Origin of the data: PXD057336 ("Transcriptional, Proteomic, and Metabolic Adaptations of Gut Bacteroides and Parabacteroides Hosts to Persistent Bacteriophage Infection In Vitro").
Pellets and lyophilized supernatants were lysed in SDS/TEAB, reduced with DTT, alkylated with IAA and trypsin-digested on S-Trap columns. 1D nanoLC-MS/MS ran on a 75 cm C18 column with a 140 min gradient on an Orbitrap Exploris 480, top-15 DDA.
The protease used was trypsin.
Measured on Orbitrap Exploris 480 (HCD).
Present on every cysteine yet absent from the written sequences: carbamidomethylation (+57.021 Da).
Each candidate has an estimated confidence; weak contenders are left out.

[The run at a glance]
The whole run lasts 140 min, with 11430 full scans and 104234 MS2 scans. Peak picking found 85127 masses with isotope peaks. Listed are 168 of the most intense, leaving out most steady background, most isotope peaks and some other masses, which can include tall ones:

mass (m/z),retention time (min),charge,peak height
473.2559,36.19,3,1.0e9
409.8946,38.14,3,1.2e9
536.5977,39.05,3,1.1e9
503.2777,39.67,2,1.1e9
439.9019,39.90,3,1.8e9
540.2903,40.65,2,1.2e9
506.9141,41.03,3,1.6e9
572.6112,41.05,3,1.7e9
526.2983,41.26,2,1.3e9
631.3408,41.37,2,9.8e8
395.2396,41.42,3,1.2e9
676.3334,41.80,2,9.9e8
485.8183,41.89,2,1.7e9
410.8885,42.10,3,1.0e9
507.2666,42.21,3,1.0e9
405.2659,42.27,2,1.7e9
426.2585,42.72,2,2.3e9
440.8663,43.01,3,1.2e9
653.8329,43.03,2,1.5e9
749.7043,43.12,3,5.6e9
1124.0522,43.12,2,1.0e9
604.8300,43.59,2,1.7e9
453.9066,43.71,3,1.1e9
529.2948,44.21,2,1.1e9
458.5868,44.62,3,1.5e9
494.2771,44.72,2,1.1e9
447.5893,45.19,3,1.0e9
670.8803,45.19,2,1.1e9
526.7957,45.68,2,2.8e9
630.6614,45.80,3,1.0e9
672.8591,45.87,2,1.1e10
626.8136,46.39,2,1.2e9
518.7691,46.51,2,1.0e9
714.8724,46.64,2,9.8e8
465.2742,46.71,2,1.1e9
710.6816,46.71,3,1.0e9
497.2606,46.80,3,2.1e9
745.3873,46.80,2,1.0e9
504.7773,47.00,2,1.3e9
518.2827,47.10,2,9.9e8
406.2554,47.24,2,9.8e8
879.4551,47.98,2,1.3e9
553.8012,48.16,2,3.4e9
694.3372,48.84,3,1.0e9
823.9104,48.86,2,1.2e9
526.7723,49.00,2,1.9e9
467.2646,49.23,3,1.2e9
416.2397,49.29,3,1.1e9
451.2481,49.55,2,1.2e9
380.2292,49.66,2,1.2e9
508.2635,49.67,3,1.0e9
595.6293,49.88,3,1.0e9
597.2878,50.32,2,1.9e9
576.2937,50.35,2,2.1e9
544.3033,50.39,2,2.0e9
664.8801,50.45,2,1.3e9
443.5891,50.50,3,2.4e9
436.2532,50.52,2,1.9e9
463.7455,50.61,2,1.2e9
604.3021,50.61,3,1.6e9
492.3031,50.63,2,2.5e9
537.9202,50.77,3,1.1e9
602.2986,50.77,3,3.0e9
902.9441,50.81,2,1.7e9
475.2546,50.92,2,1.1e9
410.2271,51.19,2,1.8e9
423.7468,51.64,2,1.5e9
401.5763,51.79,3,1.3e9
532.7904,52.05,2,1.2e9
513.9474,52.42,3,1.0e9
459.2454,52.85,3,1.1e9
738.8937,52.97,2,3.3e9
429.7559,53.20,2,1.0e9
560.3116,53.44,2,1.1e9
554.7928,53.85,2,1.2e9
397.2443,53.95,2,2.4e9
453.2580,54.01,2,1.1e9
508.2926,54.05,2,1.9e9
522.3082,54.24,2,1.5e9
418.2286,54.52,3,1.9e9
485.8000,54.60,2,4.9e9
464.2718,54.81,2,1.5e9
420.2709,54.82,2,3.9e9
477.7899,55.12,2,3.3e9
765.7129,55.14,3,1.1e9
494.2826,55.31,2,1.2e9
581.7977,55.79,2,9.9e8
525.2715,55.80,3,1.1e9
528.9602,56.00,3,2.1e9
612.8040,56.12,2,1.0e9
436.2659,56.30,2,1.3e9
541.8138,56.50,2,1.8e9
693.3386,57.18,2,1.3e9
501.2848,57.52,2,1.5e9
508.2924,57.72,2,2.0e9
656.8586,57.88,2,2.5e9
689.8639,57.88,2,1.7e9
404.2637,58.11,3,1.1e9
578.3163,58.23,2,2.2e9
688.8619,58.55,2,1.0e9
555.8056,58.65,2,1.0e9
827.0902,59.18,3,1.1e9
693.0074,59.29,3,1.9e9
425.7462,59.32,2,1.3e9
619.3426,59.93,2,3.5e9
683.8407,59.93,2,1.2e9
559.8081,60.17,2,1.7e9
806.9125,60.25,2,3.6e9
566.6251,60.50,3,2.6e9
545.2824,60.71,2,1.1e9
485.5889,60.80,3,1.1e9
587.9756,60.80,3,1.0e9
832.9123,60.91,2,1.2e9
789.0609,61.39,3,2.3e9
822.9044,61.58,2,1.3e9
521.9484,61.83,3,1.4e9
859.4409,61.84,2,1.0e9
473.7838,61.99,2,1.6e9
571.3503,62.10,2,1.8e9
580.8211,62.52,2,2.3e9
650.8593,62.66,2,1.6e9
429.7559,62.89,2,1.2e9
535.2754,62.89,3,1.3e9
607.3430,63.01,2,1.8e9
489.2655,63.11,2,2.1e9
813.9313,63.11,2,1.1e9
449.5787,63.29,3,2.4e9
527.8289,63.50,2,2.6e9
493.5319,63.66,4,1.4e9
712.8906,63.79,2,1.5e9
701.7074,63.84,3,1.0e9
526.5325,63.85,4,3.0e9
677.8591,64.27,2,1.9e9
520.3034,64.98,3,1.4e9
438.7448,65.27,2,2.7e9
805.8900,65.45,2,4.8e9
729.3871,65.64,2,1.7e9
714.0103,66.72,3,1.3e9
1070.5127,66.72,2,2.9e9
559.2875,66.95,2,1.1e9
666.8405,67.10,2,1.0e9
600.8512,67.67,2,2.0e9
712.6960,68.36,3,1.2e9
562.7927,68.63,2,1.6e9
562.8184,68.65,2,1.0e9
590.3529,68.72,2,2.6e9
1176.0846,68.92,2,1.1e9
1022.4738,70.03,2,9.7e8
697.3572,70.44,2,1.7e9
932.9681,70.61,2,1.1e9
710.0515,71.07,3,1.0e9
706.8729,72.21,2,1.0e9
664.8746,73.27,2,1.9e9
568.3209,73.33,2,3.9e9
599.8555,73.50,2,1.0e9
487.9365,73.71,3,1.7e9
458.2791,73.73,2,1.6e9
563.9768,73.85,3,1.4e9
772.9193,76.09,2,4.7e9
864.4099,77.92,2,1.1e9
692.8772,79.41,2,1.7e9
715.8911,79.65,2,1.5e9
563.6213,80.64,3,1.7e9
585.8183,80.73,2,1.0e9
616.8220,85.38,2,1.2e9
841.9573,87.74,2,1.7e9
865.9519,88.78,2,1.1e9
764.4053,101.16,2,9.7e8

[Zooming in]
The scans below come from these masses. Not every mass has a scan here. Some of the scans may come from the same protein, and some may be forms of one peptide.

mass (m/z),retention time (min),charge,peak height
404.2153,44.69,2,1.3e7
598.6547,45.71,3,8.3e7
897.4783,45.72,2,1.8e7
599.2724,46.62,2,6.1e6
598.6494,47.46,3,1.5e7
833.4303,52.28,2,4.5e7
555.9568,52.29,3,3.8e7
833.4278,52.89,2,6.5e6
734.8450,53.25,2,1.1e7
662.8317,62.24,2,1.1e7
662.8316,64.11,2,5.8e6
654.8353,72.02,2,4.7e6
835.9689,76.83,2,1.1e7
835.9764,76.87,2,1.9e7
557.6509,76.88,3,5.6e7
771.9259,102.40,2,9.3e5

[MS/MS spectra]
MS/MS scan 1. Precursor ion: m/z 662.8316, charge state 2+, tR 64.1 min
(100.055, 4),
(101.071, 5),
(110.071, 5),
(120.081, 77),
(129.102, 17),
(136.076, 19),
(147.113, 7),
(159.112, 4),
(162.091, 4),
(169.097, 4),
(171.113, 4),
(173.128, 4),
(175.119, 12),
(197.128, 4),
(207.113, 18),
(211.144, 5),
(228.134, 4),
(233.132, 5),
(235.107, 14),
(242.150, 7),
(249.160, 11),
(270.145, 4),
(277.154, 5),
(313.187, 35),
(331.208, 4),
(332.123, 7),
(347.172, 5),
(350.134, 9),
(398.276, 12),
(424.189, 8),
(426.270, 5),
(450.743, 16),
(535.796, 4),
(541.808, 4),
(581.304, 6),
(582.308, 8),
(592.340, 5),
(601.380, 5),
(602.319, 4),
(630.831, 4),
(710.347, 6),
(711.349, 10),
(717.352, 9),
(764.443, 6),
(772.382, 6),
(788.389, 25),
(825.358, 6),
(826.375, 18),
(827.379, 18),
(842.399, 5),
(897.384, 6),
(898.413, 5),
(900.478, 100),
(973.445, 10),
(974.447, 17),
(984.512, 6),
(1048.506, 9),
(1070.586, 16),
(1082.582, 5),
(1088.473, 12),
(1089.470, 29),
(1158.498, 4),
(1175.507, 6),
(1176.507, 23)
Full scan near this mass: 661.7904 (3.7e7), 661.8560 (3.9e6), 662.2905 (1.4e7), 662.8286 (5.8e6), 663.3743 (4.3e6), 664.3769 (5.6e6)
Fragment assignments: y1+ 175.119 | y5+ 602.319 | y6+ 717.352 | y7+ 788.389 | y9+ 1048.506 | b2+ 277.154 | b3+ 424.189 | y9-CH4SO+ 984.512 | a2+ 249.160 | p-CH4SO++ 630.831 | immonium Y 136.076
First choice: LYM[Oxidation]IADNDVVR, fairly confident, 90%
Probable co-eluting peptide: FSDFDESYGVR (2+, m/z 661.29): b2+ 235.107 | y3+ 331.208 | b3+ 350.134 | y5+ 581.304 | y6+ 710.347

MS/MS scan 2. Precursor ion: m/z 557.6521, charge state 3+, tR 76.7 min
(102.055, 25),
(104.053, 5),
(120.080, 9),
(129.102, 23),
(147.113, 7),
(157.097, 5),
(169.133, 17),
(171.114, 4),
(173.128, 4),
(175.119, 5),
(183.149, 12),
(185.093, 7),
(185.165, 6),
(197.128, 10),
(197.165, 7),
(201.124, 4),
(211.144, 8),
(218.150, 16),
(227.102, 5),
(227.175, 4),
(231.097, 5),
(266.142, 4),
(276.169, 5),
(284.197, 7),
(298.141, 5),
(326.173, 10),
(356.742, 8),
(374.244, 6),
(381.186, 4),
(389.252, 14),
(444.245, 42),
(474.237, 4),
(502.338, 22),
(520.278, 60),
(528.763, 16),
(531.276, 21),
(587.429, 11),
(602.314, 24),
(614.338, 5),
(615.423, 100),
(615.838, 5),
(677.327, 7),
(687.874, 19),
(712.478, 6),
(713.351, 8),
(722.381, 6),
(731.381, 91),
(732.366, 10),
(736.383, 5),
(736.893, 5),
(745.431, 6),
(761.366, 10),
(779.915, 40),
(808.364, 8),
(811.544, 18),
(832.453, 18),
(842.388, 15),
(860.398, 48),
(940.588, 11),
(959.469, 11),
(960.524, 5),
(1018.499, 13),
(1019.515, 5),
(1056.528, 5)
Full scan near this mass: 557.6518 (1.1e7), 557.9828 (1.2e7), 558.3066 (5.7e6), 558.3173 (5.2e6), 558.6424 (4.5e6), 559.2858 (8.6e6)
Fragment assignments: y1+ 147.113 | y2+ 218.150 | y4+ 444.245 | y5+ 531.276 | y5++ 266.142 | y6+ 602.314 | y8+ 860.398 | y9+ 959.469 | y10+ 1056.528 | y10++ 528.763 | b2+ 276.169 | b3+ 389.252 | b4+ 502.338 | b5+ 615.423 | b6+ 712.478 | b6++ 356.742 | b7+ 811.544 | b8+ 940.588 | y1-H2O+ 129.102 | y2-NH3+ 201.124 | y7-H2O+ 713.351 | y8-H2O+ 842.388 | a5+ 587.429 | int. SP-CO 157.097 | int. PV-CO 169.133 | int. LP-CO 183.149 | int. SP 185.093 | int. PV 197.128 | int. LP 211.144 | int. PE 227.102 | int. LL 227.175 | int. PEA 298.141 | int. PVE 326.173 | int. FLL 374.244 | immonium E 102.055 | immonium F 120.080
First choice: KFLLLPVEEASPEAK, confident, 99%

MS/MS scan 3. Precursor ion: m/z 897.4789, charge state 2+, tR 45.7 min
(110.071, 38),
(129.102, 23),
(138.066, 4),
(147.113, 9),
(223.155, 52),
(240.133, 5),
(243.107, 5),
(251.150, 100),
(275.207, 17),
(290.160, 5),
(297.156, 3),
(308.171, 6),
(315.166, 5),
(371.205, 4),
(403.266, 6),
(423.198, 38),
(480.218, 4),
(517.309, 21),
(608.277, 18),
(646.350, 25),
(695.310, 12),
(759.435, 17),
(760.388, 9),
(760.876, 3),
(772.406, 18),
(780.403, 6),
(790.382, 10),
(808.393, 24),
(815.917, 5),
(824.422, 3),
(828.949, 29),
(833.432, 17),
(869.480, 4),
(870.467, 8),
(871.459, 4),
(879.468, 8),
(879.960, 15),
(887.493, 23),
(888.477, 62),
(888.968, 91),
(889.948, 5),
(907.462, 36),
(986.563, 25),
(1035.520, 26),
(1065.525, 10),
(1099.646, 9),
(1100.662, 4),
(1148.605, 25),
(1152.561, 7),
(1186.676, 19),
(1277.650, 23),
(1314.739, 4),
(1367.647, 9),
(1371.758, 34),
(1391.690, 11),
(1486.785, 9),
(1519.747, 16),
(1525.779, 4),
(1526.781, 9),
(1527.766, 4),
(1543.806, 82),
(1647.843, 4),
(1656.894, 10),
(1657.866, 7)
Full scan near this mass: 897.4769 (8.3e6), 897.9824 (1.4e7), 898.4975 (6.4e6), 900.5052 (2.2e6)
Fragment assignments: y1+ 147.113 | y2+ 275.207 | y3+ 403.266 | y4+ 517.309 | y5+ 646.350 | y6+ 759.435 | y7+ 887.493 | y8+ 986.563 | y9+ 1099.646 | y10+ 1186.676 | y11+ 1314.739 | y12+ 1371.758 | y13+ 1486.785 | y14+ 1543.806 | y14++ 772.406 | y15+ 1656.894 | y15++ 828.949 | b2+ 251.150 | b3+ 308.171 | b4+ 423.198 | b5+ 480.218 | b6+ 608.277 | b7+ 695.310 | b8+ 808.393 | b9+ 907.462 | b10+ 1035.520 | b11+ 1148.605 | b12+ 1277.650 | b13+ 1391.690 | b14+ 1519.747 | b15+ 1647.843 | b15++ 824.422 | y1-H2O+ 129.102 | y7-H2O+ 869.480 | y7-NH3+ 870.467 | y14-NH3+ 1526.781 | b3-H2O+ 290.160 | b8-H2O+ 790.382 | b15-NH3++ 815.917 | a2+ 223.155 | a8+ 780.403 | a9+ 879.468 | p-H2O++ 888.477 | p-NH3++ 888.968 | int. NQ 243.107 | int. NQK 371.205 | immonium H 110.071
First choice: HLGDGQSIVQIENQKK, confident, 99%
Probable co-eluting peptide: VNTISQSPTM[Oxidation]TTAGSGVK (2+, m/z 897.95): b3+ 315.166 | y11+ 1065.525 | y12+ 1152.561 | y14+ 1367.647

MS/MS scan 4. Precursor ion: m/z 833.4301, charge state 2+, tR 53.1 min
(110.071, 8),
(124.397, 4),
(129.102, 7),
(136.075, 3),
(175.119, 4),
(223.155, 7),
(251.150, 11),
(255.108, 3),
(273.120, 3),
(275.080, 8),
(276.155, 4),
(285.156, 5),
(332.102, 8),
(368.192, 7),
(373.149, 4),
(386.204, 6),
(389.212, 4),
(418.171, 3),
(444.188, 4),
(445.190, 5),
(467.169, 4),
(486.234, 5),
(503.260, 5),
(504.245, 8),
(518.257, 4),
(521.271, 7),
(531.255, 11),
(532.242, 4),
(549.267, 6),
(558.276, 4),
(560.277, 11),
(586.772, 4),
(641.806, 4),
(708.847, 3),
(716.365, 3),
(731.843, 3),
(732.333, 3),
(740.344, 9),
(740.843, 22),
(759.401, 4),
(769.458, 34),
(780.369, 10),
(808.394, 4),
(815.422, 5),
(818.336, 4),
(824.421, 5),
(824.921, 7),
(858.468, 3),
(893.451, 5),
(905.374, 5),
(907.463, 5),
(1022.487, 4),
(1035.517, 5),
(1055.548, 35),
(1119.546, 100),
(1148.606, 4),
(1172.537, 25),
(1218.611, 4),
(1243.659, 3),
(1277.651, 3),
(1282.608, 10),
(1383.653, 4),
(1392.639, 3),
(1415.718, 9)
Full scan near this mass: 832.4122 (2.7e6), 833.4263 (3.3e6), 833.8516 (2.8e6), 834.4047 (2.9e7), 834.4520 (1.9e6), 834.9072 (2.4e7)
Compared with scan 3, this peptide measures about 128.10 Da lighter. The peaks in common include scan 3's b2+, b8+, b9+, b10+, b11+ and b12+. Moved by the same mass: scan 3's y4+ to 389.212 (y3+ here), y5+ to 518.257 (y4+ here), y7+ to 759.401 (y6+ here), y8+ to 858.468 (y7+ here), y12+ to 1243.659 (y11+ here).
Fragment assignments: y3+ 389.212 | y4+ 518.257 | y6+ 759.401 | y7+ 858.468 | y11+ 1243.659 | y13+ 1415.718 | b2+ 251.150 | b8+ 808.394 | b9+ 907.463 | b10+ 1035.517 | b11+ 1148.606 | b12+ 1277.651 | y1-H2O+ 129.102 | a2+ 223.155 | p-H2O++ 824.421 | p-NH3++ 824.921 | immonium H 110.071
First choice: HLGDGQSIVQIENQK, confident, 99%
Probable co-eluting peptide: LGNTYPEITQM[Oxidation]QTR (2+, m/z 834.41): y1+ 175.119 | b3+ 285.156 | b4+ 386.204 | b5+ 549.267 | y6+ 780.369 | y7+ 893.451 | y8+ 1022.487 | y9+ 1119.546 | y10+ 1282.608 | y11+ 1383.653 | b12+ 1392.639

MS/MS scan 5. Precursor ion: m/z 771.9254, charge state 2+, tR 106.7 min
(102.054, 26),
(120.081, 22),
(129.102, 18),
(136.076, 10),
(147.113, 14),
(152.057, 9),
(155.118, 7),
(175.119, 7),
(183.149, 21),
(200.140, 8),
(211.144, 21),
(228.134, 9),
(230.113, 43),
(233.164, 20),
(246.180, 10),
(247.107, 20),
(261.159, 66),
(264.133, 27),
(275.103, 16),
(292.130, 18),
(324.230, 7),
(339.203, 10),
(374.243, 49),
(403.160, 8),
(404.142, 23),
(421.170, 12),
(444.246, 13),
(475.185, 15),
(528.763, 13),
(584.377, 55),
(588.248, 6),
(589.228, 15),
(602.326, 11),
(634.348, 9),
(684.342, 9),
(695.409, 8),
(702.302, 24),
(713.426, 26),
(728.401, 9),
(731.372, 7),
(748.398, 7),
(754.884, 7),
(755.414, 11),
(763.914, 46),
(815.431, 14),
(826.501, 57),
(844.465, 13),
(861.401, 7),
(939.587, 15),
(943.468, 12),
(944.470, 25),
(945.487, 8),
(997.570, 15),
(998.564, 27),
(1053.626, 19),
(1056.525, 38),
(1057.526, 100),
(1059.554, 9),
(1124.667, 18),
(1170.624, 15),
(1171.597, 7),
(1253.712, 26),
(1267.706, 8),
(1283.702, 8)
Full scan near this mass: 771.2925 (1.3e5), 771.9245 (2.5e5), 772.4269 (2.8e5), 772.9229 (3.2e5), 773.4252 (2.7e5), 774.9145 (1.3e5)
Relative to scan 2, this peptide measures about 128.10 Da lighter. The peaks in common include scan 2's y1+, y4+, y6+, y10+ and y10++. Shifted by that mass: scan 2's b3+ to 261.159 (b2+ here), b4+ to 374.243 (b3+ here), b6+ to 584.377 (b5+ here).
Fragment assignments: y1+ 147.113 | y4+ 444.246 | y6+ 602.326 | y10+ 1056.525 | y10++ 528.763 | b2+ 261.159 | b3+ 374.243 | b5+ 584.377 | y1-H2O+ 129.102 | y2-H2O+ 200.140 | a2+ 233.164 | int. LLP 324.230 | immonium E 102.054 | immonium F 120.081
First choice: FLLLPVEEASPEAK, confident, 99%

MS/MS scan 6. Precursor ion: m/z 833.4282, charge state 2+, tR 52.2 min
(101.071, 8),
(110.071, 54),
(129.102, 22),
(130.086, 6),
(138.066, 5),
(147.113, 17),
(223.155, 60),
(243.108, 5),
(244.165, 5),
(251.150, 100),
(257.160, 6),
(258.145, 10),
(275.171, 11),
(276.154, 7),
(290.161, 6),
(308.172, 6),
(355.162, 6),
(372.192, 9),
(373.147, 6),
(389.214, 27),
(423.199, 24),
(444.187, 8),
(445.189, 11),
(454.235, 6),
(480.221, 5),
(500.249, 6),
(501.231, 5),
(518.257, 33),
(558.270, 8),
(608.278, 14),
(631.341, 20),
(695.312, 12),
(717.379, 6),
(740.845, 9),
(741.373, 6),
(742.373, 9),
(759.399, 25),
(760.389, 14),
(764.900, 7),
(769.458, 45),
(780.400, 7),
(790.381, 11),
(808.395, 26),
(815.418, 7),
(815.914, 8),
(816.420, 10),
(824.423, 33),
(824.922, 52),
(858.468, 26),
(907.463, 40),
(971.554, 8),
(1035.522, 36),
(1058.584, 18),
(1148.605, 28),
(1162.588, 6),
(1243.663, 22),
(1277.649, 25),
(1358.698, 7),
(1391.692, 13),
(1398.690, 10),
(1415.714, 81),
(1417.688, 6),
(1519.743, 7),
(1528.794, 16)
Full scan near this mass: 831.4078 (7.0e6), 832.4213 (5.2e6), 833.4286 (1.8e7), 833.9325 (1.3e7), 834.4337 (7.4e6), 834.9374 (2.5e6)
The same precursor as scan 4. Shared peaks include scan 4's b11+, b12+, y3+, y4+, y6+, y7+, y11+ and y13+.
Fragment assignments: y1+ 147.113 | y2+ 275.171 | y3+ 389.214 | y4+ 518.257 | y5+ 631.341 | y6+ 759.399 | y7+ 858.468 | y8+ 971.554 | y9+ 1058.584 | y11+ 1243.663 | y12+ 1358.698 | y13+ 1415.714 | y14+ 1528.794 | y14++ 764.900 | b2+ 251.150 | b3+ 308.172 | b4+ 423.199 | b5+ 480.221 | b6+ 608.278 | b7+ 695.312 | b8+ 808.395 | b9+ 907.463 | b9++ 454.235 | b10+ 1035.522 | b11+ 1148.605 | b12+ 1277.649 | b13+ 1391.692 | b14+ 1519.743 | y1-H2O+ 129.102 | y1-NH3+ 130.086 | y2-H2O+ 257.160 | y2-NH3+ 258.145 | y4-H2O+ 500.249 | y4-NH3+ 501.231 | y6-NH3+ 742.373 | y13-NH3+ 1398.690 | b3-H2O+ 290.161 | b8-H2O+ 790.381 | a2+ 223.155 | a8+ 780.400 | p-H2O++ 824.423 | p-NH3++ 824.922 | int. NQ 243.108 | immonium Q 101.071 | immonium H 110.071
First choice: HLGDGQSIVQIENQK, confident, 99%

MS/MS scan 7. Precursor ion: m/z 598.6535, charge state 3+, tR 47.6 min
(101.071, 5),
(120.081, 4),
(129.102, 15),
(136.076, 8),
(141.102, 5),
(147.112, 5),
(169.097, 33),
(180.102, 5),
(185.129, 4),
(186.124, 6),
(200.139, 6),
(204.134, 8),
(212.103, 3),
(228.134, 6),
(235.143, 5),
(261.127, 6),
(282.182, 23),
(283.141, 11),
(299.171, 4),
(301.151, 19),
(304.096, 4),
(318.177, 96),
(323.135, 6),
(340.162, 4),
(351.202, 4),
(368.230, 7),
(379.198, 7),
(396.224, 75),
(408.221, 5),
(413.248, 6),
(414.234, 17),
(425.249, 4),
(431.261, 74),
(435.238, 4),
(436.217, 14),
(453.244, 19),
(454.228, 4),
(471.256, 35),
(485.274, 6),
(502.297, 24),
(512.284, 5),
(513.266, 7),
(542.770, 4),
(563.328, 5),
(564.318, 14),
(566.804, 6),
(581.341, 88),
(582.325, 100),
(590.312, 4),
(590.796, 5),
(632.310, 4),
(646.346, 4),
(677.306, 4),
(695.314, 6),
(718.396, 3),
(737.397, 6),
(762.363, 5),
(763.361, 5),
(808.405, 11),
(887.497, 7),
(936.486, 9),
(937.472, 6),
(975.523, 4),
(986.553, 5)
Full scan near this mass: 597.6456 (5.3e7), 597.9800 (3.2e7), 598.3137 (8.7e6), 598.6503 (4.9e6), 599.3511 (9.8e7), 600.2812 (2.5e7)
Same neutral mass as scan 3, in a different charge state, but 2 min later. Recurring here: scan 3's b7+, b8+, y1+, y5+, y7+ and y8+.
Fragment assignments: y1+ 147.112 | y5+ 646.346 | y7+ 887.497 | y8+ 986.553 | b4++ 212.103 | b7+ 695.314 | b8+ 808.405 | b9++ 454.228 | y1-H2O+ 129.102 | y7-H2O++ 435.238 | y8-NH3++ 485.274 | b7-H2O+ 677.306 | immonium Q 101.071
First choice: HLGDGQSIVQIENQKK, fairly confident, 90%

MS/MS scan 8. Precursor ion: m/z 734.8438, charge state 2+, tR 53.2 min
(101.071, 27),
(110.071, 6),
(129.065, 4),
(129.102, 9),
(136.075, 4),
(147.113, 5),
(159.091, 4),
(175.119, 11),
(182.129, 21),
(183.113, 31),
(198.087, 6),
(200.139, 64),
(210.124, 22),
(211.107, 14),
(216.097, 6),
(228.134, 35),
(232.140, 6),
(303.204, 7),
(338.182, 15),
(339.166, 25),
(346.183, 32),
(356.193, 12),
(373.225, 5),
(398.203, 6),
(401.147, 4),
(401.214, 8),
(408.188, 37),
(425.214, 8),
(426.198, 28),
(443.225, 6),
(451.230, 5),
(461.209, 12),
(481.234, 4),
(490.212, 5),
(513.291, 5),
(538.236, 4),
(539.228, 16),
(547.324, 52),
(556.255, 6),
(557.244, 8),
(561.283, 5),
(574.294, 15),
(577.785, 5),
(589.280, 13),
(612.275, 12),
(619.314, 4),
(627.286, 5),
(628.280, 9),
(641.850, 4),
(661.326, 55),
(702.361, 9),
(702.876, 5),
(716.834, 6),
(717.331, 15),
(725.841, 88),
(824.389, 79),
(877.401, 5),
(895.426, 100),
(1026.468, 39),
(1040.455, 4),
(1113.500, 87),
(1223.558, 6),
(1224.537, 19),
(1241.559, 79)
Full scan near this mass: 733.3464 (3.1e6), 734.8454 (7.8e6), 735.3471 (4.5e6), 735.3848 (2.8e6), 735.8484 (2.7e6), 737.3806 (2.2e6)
Fragment assignments: y1+ 175.119 | y2+ 232.140 | y3+ 346.183 | y4+ 461.209 | y5+ 574.294 | y6+ 661.326 | y7+ 824.389 | y8+ 895.426 | y9+ 1026.468 | y10+ 1113.500 | y11+ 1241.559 | b2+ 228.134 | b3+ 356.193 | b4+ 443.225 | y11-H2O+ 1223.558 | y11-NH3+ 1224.537 | y11-H2O++ 612.275 | b2-H2O+ 210.124 | b2-NH3+ 211.107 | b3-H2O+ 338.182 | b3-NH3+ 339.166 | b4-H2O+ 425.214 | b4-NH3+ 426.198 | b5-H2O+ 556.255 | b6-H2O+ 627.286 | b6-NH3+ 628.280 | a1+ 101.071 | a2+ 200.139 | p-H2O++ 725.841 | int. QS-H2O 198.087 | int. QS 216.097 | immonium Y 136.075
First choice: QVQSMAYSLDNGR, confident, 99%

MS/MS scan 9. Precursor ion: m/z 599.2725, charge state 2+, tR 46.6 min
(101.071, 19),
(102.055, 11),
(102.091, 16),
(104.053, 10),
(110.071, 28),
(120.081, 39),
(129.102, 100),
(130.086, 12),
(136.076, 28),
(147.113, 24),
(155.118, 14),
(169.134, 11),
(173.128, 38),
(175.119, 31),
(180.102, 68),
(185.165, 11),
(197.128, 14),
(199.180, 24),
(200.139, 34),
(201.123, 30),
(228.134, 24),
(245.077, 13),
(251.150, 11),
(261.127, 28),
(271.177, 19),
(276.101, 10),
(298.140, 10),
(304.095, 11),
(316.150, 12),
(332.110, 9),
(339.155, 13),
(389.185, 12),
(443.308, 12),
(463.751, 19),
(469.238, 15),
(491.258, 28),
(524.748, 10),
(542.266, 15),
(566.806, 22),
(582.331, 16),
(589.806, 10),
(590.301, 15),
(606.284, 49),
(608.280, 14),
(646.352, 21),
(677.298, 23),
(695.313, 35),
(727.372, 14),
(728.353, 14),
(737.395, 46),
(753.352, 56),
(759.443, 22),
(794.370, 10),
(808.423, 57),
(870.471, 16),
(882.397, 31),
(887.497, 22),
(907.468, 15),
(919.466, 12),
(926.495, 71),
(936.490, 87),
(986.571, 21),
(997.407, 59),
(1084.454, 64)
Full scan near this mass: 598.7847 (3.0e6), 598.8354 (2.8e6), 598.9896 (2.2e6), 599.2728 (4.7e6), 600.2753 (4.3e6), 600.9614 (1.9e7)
Fragment assignments: y1+ 175.119 | y4+ 491.258 | y5+ 606.284 | y6+ 753.352 | y7+ 882.397 | y9+ 1084.454 | b2+ 201.123 | b3+ 316.150 | b3-H2O+ 298.140 | a2+ 173.128 | int. SDE 332.110 | immonium E 102.055 | immonium F 120.081
First choice: LSDEFDTTNR, confident, 99%

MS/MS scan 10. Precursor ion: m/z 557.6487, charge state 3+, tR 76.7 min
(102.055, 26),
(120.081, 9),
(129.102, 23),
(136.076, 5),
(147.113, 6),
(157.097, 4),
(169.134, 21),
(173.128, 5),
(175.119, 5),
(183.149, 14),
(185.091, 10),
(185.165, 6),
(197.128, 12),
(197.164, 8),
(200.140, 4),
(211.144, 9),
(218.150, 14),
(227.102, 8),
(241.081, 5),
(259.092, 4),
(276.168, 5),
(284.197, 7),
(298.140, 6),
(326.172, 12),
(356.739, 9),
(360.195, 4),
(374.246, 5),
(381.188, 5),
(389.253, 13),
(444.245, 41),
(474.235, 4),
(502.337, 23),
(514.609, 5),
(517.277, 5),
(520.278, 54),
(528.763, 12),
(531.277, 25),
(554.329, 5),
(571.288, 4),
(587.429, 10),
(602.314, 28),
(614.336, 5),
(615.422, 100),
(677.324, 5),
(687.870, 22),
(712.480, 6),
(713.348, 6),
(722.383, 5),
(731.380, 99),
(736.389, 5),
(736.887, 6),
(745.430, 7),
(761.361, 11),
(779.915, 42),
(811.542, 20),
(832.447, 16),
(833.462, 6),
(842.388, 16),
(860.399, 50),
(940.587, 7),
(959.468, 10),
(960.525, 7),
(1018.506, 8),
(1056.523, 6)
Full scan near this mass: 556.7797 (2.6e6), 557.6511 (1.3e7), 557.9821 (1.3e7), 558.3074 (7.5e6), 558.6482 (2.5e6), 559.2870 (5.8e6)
Same precursor as scan 2 and at about the same time. Recurring here: scan 2's y2+, y4+, y5+, y6+, y8+, y9+, y10+ and y10++.
Fragment assignments: y1+ 147.113 | y2+ 218.150 | y4+ 444.245 | y5+ 531.277 | y6+ 602.314 | y8+ 860.399 | y9+ 959.468 | y10+ 1056.523 | y10++ 528.763 | b2+ 276.168 | b3+ 389.253 | b4+ 502.337 | b5+ 615.422 | b6+ 712.480 | b6++ 356.739 | b7+ 811.542 | b8+ 940.587 | y1-H2O+ 129.102 | y2-H2O+ 200.140 | y7-H2O+ 713.348 | y8-H2O+ 842.388 | a5+ 587.429 | int. SP-CO 157.097 | int. PV-CO 169.134 | int. LP-CO 183.149 | int. SP 185.091 | int. PV 197.128 | int. LP 211.144 | int. PE 227.102 | int. EE-H2O 241.081 | int. EE 259.092 | int. PEA 298.140 | int. PVE 326.172 | int. FLL 374.246 | immonium E 102.055 | immonium F 120.081
First choice: KFLLLPVEEASPEAK, confident, 99%

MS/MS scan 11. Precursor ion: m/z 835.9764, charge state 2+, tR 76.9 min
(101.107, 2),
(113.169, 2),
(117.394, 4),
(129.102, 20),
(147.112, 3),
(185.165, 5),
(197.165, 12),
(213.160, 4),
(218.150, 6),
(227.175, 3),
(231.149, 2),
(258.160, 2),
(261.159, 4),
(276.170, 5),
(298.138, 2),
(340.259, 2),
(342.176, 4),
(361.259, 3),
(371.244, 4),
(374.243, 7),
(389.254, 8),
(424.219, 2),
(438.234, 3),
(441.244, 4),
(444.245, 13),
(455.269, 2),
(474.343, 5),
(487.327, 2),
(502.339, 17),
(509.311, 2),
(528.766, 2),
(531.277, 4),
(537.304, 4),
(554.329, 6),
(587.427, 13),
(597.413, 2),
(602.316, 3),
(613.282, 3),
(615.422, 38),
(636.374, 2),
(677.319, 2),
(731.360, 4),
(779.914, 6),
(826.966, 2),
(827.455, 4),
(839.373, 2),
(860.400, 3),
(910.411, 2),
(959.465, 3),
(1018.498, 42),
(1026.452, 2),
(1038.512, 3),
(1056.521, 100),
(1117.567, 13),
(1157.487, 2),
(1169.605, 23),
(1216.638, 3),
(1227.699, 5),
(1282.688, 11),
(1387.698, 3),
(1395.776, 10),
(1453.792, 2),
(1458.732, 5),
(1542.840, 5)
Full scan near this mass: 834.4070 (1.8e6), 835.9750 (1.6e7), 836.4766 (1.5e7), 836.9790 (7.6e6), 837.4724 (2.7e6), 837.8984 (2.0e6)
The same neutral mass as scan 2, at another charge and at about the same time. The peaks in common include scan 2's y2+, y4+, y5+, y6+, y8+, y9+, y10+ and y10++.
Fragment assignments: y1+ 147.112 | y2+ 218.150 | y4+ 444.245 | y5+ 531.277 | y6+ 602.316 | y7+ 731.360 | y8+ 860.400 | y9+ 959.465 | y10+ 1056.521 | y10++ 528.766 | y11+ 1169.605 | y12+ 1282.688 | y13+ 1395.776 | y14+ 1542.840 | b2+ 276.170 | b3+ 389.254 | b4+ 502.339 | b5+ 615.422 | b11+ 1227.699 | b13+ 1453.792 | y1-H2O+ 129.102 | y10-H2O+ 1038.512 | b2-H2O+ 258.160 | b3-H2O+ 371.244 | b5-H2O+ 597.413 | a1+ 101.107 | a3+ 361.259 | a4+ 474.343 | a5+ 587.427 | p-H2O++ 826.966 | p-NH3++ 827.455 | int. LL 227.175 | int. FL 261.159 | int. PEA 298.138 | int. LLL 340.259 | int. FLL 374.243 | int. FLLL 487.327 | int. PVEEAS 613.282
First choice: KFLLLPVEEASPEAK, fairly confident, 90%
Probable co-eluting peptide: IVAGNVVPLMTSEGQR (2+, m/z 835.94): b2+ 213.160 | b6+ 554.329 | y6+ 677.319 | y9+ 1018.498 | y10+ 1117.567 | y11+ 1216.638 | y13+ 1387.698 | y14+ 1458.732

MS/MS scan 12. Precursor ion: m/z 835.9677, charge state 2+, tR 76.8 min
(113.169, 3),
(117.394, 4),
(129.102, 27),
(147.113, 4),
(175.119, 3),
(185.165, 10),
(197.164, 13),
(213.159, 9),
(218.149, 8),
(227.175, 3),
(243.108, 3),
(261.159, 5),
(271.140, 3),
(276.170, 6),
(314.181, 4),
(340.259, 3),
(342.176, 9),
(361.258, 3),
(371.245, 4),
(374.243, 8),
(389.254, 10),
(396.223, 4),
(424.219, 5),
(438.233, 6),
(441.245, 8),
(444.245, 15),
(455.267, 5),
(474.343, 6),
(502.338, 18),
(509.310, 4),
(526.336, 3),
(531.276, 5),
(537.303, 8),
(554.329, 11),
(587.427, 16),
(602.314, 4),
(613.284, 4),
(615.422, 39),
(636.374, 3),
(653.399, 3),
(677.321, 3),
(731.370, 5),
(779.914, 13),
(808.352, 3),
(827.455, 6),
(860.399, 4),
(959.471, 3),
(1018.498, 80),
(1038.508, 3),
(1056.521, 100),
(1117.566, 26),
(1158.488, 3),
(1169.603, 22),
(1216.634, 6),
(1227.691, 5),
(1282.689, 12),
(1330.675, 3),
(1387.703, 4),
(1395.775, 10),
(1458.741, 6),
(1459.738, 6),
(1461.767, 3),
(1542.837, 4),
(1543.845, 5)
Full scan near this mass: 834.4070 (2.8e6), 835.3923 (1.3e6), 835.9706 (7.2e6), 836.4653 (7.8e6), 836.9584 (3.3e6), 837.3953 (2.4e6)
The same neutral mass as scan 10, in a different charge state and at about the same time. The peaks in common include that scan's y1+, y2+, y4+, y5+, y6+, y8+, y9+ and y10+.
Fragment assignments: y1+ 147.113 | y2+ 218.149 | y4+ 444.245 | y5+ 531.276 | y6+ 602.314 | y8+ 860.399 | y9+ 959.471 | y10+ 1056.521 | y11+ 1169.603 | y12+ 1282.689 | y13+ 1395.775 | y14+ 1542.837 | b2+ 276.170 | b3+ 389.254 | b4+ 502.338 | b5+ 615.422 | b11+ 1227.691 | y1-H2O+ 129.102 | y10-H2O+ 1038.508 | b3-H2O+ 371.245 | a3+ 361.258 | a4+ 474.343 | a5+ 587.427 | p-NH3++ 827.455 | int. LL 227.175 | int. FL 261.159 | int. LLL 340.259 | int. FLL 374.243 | int. PVEEAS 613.284 | y14+ isotope 1543.845
First choice: KFLLLPVEEASPEAK, fairly confident, 90%
Probable co-eluting peptide: IVAGNVVPLMTSEGQR (2+, m/z 835.94): y1+ 175.119 | b2+ 213.159 | b6+ 554.329 | b7+ 653.399 | y6+ 677.321 | y9+ 1018.498 | y10+ 1117.566 | y11+ 1216.634 | y12+ 1330.675 | y13+ 1387.703 | y14+ 1458.741

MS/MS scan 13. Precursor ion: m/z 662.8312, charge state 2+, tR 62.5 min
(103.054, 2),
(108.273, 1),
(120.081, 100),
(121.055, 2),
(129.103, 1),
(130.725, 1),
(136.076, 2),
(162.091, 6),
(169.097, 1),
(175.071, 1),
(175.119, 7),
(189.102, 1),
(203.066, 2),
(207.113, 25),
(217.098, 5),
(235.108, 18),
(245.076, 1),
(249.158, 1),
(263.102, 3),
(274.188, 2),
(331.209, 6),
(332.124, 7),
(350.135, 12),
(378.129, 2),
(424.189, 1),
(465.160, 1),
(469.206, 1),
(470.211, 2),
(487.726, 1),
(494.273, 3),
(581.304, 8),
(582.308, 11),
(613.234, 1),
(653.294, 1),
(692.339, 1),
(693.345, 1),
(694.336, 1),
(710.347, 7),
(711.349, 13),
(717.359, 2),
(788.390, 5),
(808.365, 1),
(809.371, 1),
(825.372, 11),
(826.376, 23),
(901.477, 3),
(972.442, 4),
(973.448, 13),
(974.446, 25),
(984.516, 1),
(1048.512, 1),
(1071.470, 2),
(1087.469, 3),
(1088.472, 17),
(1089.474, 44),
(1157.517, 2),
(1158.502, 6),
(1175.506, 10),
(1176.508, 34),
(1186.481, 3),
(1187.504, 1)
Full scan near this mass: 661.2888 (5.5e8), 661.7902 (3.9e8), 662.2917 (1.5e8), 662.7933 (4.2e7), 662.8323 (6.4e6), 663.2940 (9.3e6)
The same precursor as scan 1, but 2 min earlier. Recurring here: that scan's b3+, y1+, y6+, y7+ and y9+.
Fragment assignments: y1+ 175.119 | y2+ 274.188 | y6+ 717.359 | y7+ 788.390 | y8+ 901.477 | y9+ 1048.512 | b3+ 424.189 | y9-CH4SO+ 984.516 | a2+ 249.158 | immonium Y 136.076
First choice: LYM[Oxidation]IADNDVVR, fairly confident, 90%
Probable co-eluting peptide: FSDFDESYGVR (2+, m/z 661.29): b2+ 235.108 | y3+ 331.209 | b3+ 350.135 | y4+ 494.273 | y5+ 581.304 | y6+ 710.347 | y7+ 825.372 | y8+ 972.442 | y9+ 1087.469

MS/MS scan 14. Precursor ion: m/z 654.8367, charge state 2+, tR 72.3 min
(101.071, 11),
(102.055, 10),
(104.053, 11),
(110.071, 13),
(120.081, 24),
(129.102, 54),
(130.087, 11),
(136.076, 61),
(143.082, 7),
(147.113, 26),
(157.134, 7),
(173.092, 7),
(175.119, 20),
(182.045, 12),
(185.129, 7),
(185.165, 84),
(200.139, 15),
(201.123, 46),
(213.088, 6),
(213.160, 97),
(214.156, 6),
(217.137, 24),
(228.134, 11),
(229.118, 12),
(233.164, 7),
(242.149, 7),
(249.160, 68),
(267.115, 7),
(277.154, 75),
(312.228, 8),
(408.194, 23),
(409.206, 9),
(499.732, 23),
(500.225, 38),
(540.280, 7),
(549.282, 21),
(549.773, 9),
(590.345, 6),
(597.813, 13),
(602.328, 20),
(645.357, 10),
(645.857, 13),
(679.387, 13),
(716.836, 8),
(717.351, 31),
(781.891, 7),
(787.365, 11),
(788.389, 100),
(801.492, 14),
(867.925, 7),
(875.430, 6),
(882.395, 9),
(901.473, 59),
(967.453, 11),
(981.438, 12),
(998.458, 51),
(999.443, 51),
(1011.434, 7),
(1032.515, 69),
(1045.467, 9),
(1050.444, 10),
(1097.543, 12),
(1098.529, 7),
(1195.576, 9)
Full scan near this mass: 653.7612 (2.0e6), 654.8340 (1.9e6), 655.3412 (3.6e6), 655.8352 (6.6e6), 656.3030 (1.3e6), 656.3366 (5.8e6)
Compared with scan 13, the neutral mass is about 15.99 Da lighter. The peaks in common include that scan's y1+, y6+, y7+ and y8+. Shifted by that mass: scan 13's b3+ to 408.194, y9+ to 1032.515.
Fragment assignments: y1+ 175.119 | y5+ 602.328 | y6+ 717.351 | y7+ 788.389 | y8+ 901.473 | y9+ 1032.515 | y10+ 1195.576 | b2+ 277.154 | b3+ 408.194 | a2+ 249.160 | immonium M 104.053 | immonium Y 136.076
First choice: LYMIADNDVVR, confident, 99%

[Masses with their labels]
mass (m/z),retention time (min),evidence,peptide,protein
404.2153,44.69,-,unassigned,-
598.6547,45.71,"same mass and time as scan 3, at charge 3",HLGDGQSIVQIENQKK,DUF4980 domain-containing protein (A0AAQ0LMR9)
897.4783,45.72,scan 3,HLGDGQSIVQIENQKK,DUF4980 domain-containing protein (A0AAQ0LMR9)
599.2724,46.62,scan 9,LSDEFDTTNR,DUF4980 domain-containing protein (A0AAQ0LMR9)
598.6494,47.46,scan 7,HLGDGQSIVQIENQKK,DUF4980 domain-containing protein (A0AAQ0LMR9)
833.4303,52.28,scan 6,HLGDGQSIVQIENQK,DUF4980 domain-containing protein (A0AAQ0LMR9)
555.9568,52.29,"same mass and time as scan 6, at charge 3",HLGDGQSIVQIENQK,DUF4980 domain-containing protein (A0AAQ0LMR9)
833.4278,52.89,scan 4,HLGDGQSIVQIENQK,DUF4980 domain-containing protein (A0AAQ0LMR9)
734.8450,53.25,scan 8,QVQSMAYSLDNGR,DUF4980 domain-containing protein (A0AAQ0LMR9)
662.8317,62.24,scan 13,LYM[Oxidation]IADNDVVR,DUF4980 domain-containing protein (A0AAQ0LMR9)
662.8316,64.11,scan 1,LYM[Oxidation]IADNDVVR,DUF4980 domain-containing protein (A0AAQ0LMR9)
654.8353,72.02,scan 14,LYMIADNDVVR,DUF4980 domain-containing protein (A0AAQ0LMR9)
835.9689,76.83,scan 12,KFLLLPVEEASPEAK,DUF4980 domain-containing protein (A0AAQ0LMR9)
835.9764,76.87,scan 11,KFLLLPVEEASPEAK,DUF4980 domain-containing protein (A0AAQ0LMR9)
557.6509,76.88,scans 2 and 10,KFLLLPVEEASPEAK,DUF4980 domain-containing protein (A0AAQ0LMR9)
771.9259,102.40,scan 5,FLLLPVEEASPEAK,DUF4980 domain-containing protein (A0AAQ0LMR9)

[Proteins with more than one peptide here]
- Scans 1, 2, 3, 4, 5, 6, 7, 8, 9, 10, 11, 12, 13 and 14: 7 peptides of DUF4980 domain-containing protein (DWX27_14135, A0AAQ0LMR9, Bacteroides intestinalis). These scans cover residues 38-78, 124-133 and 237-249 of its 600 residues.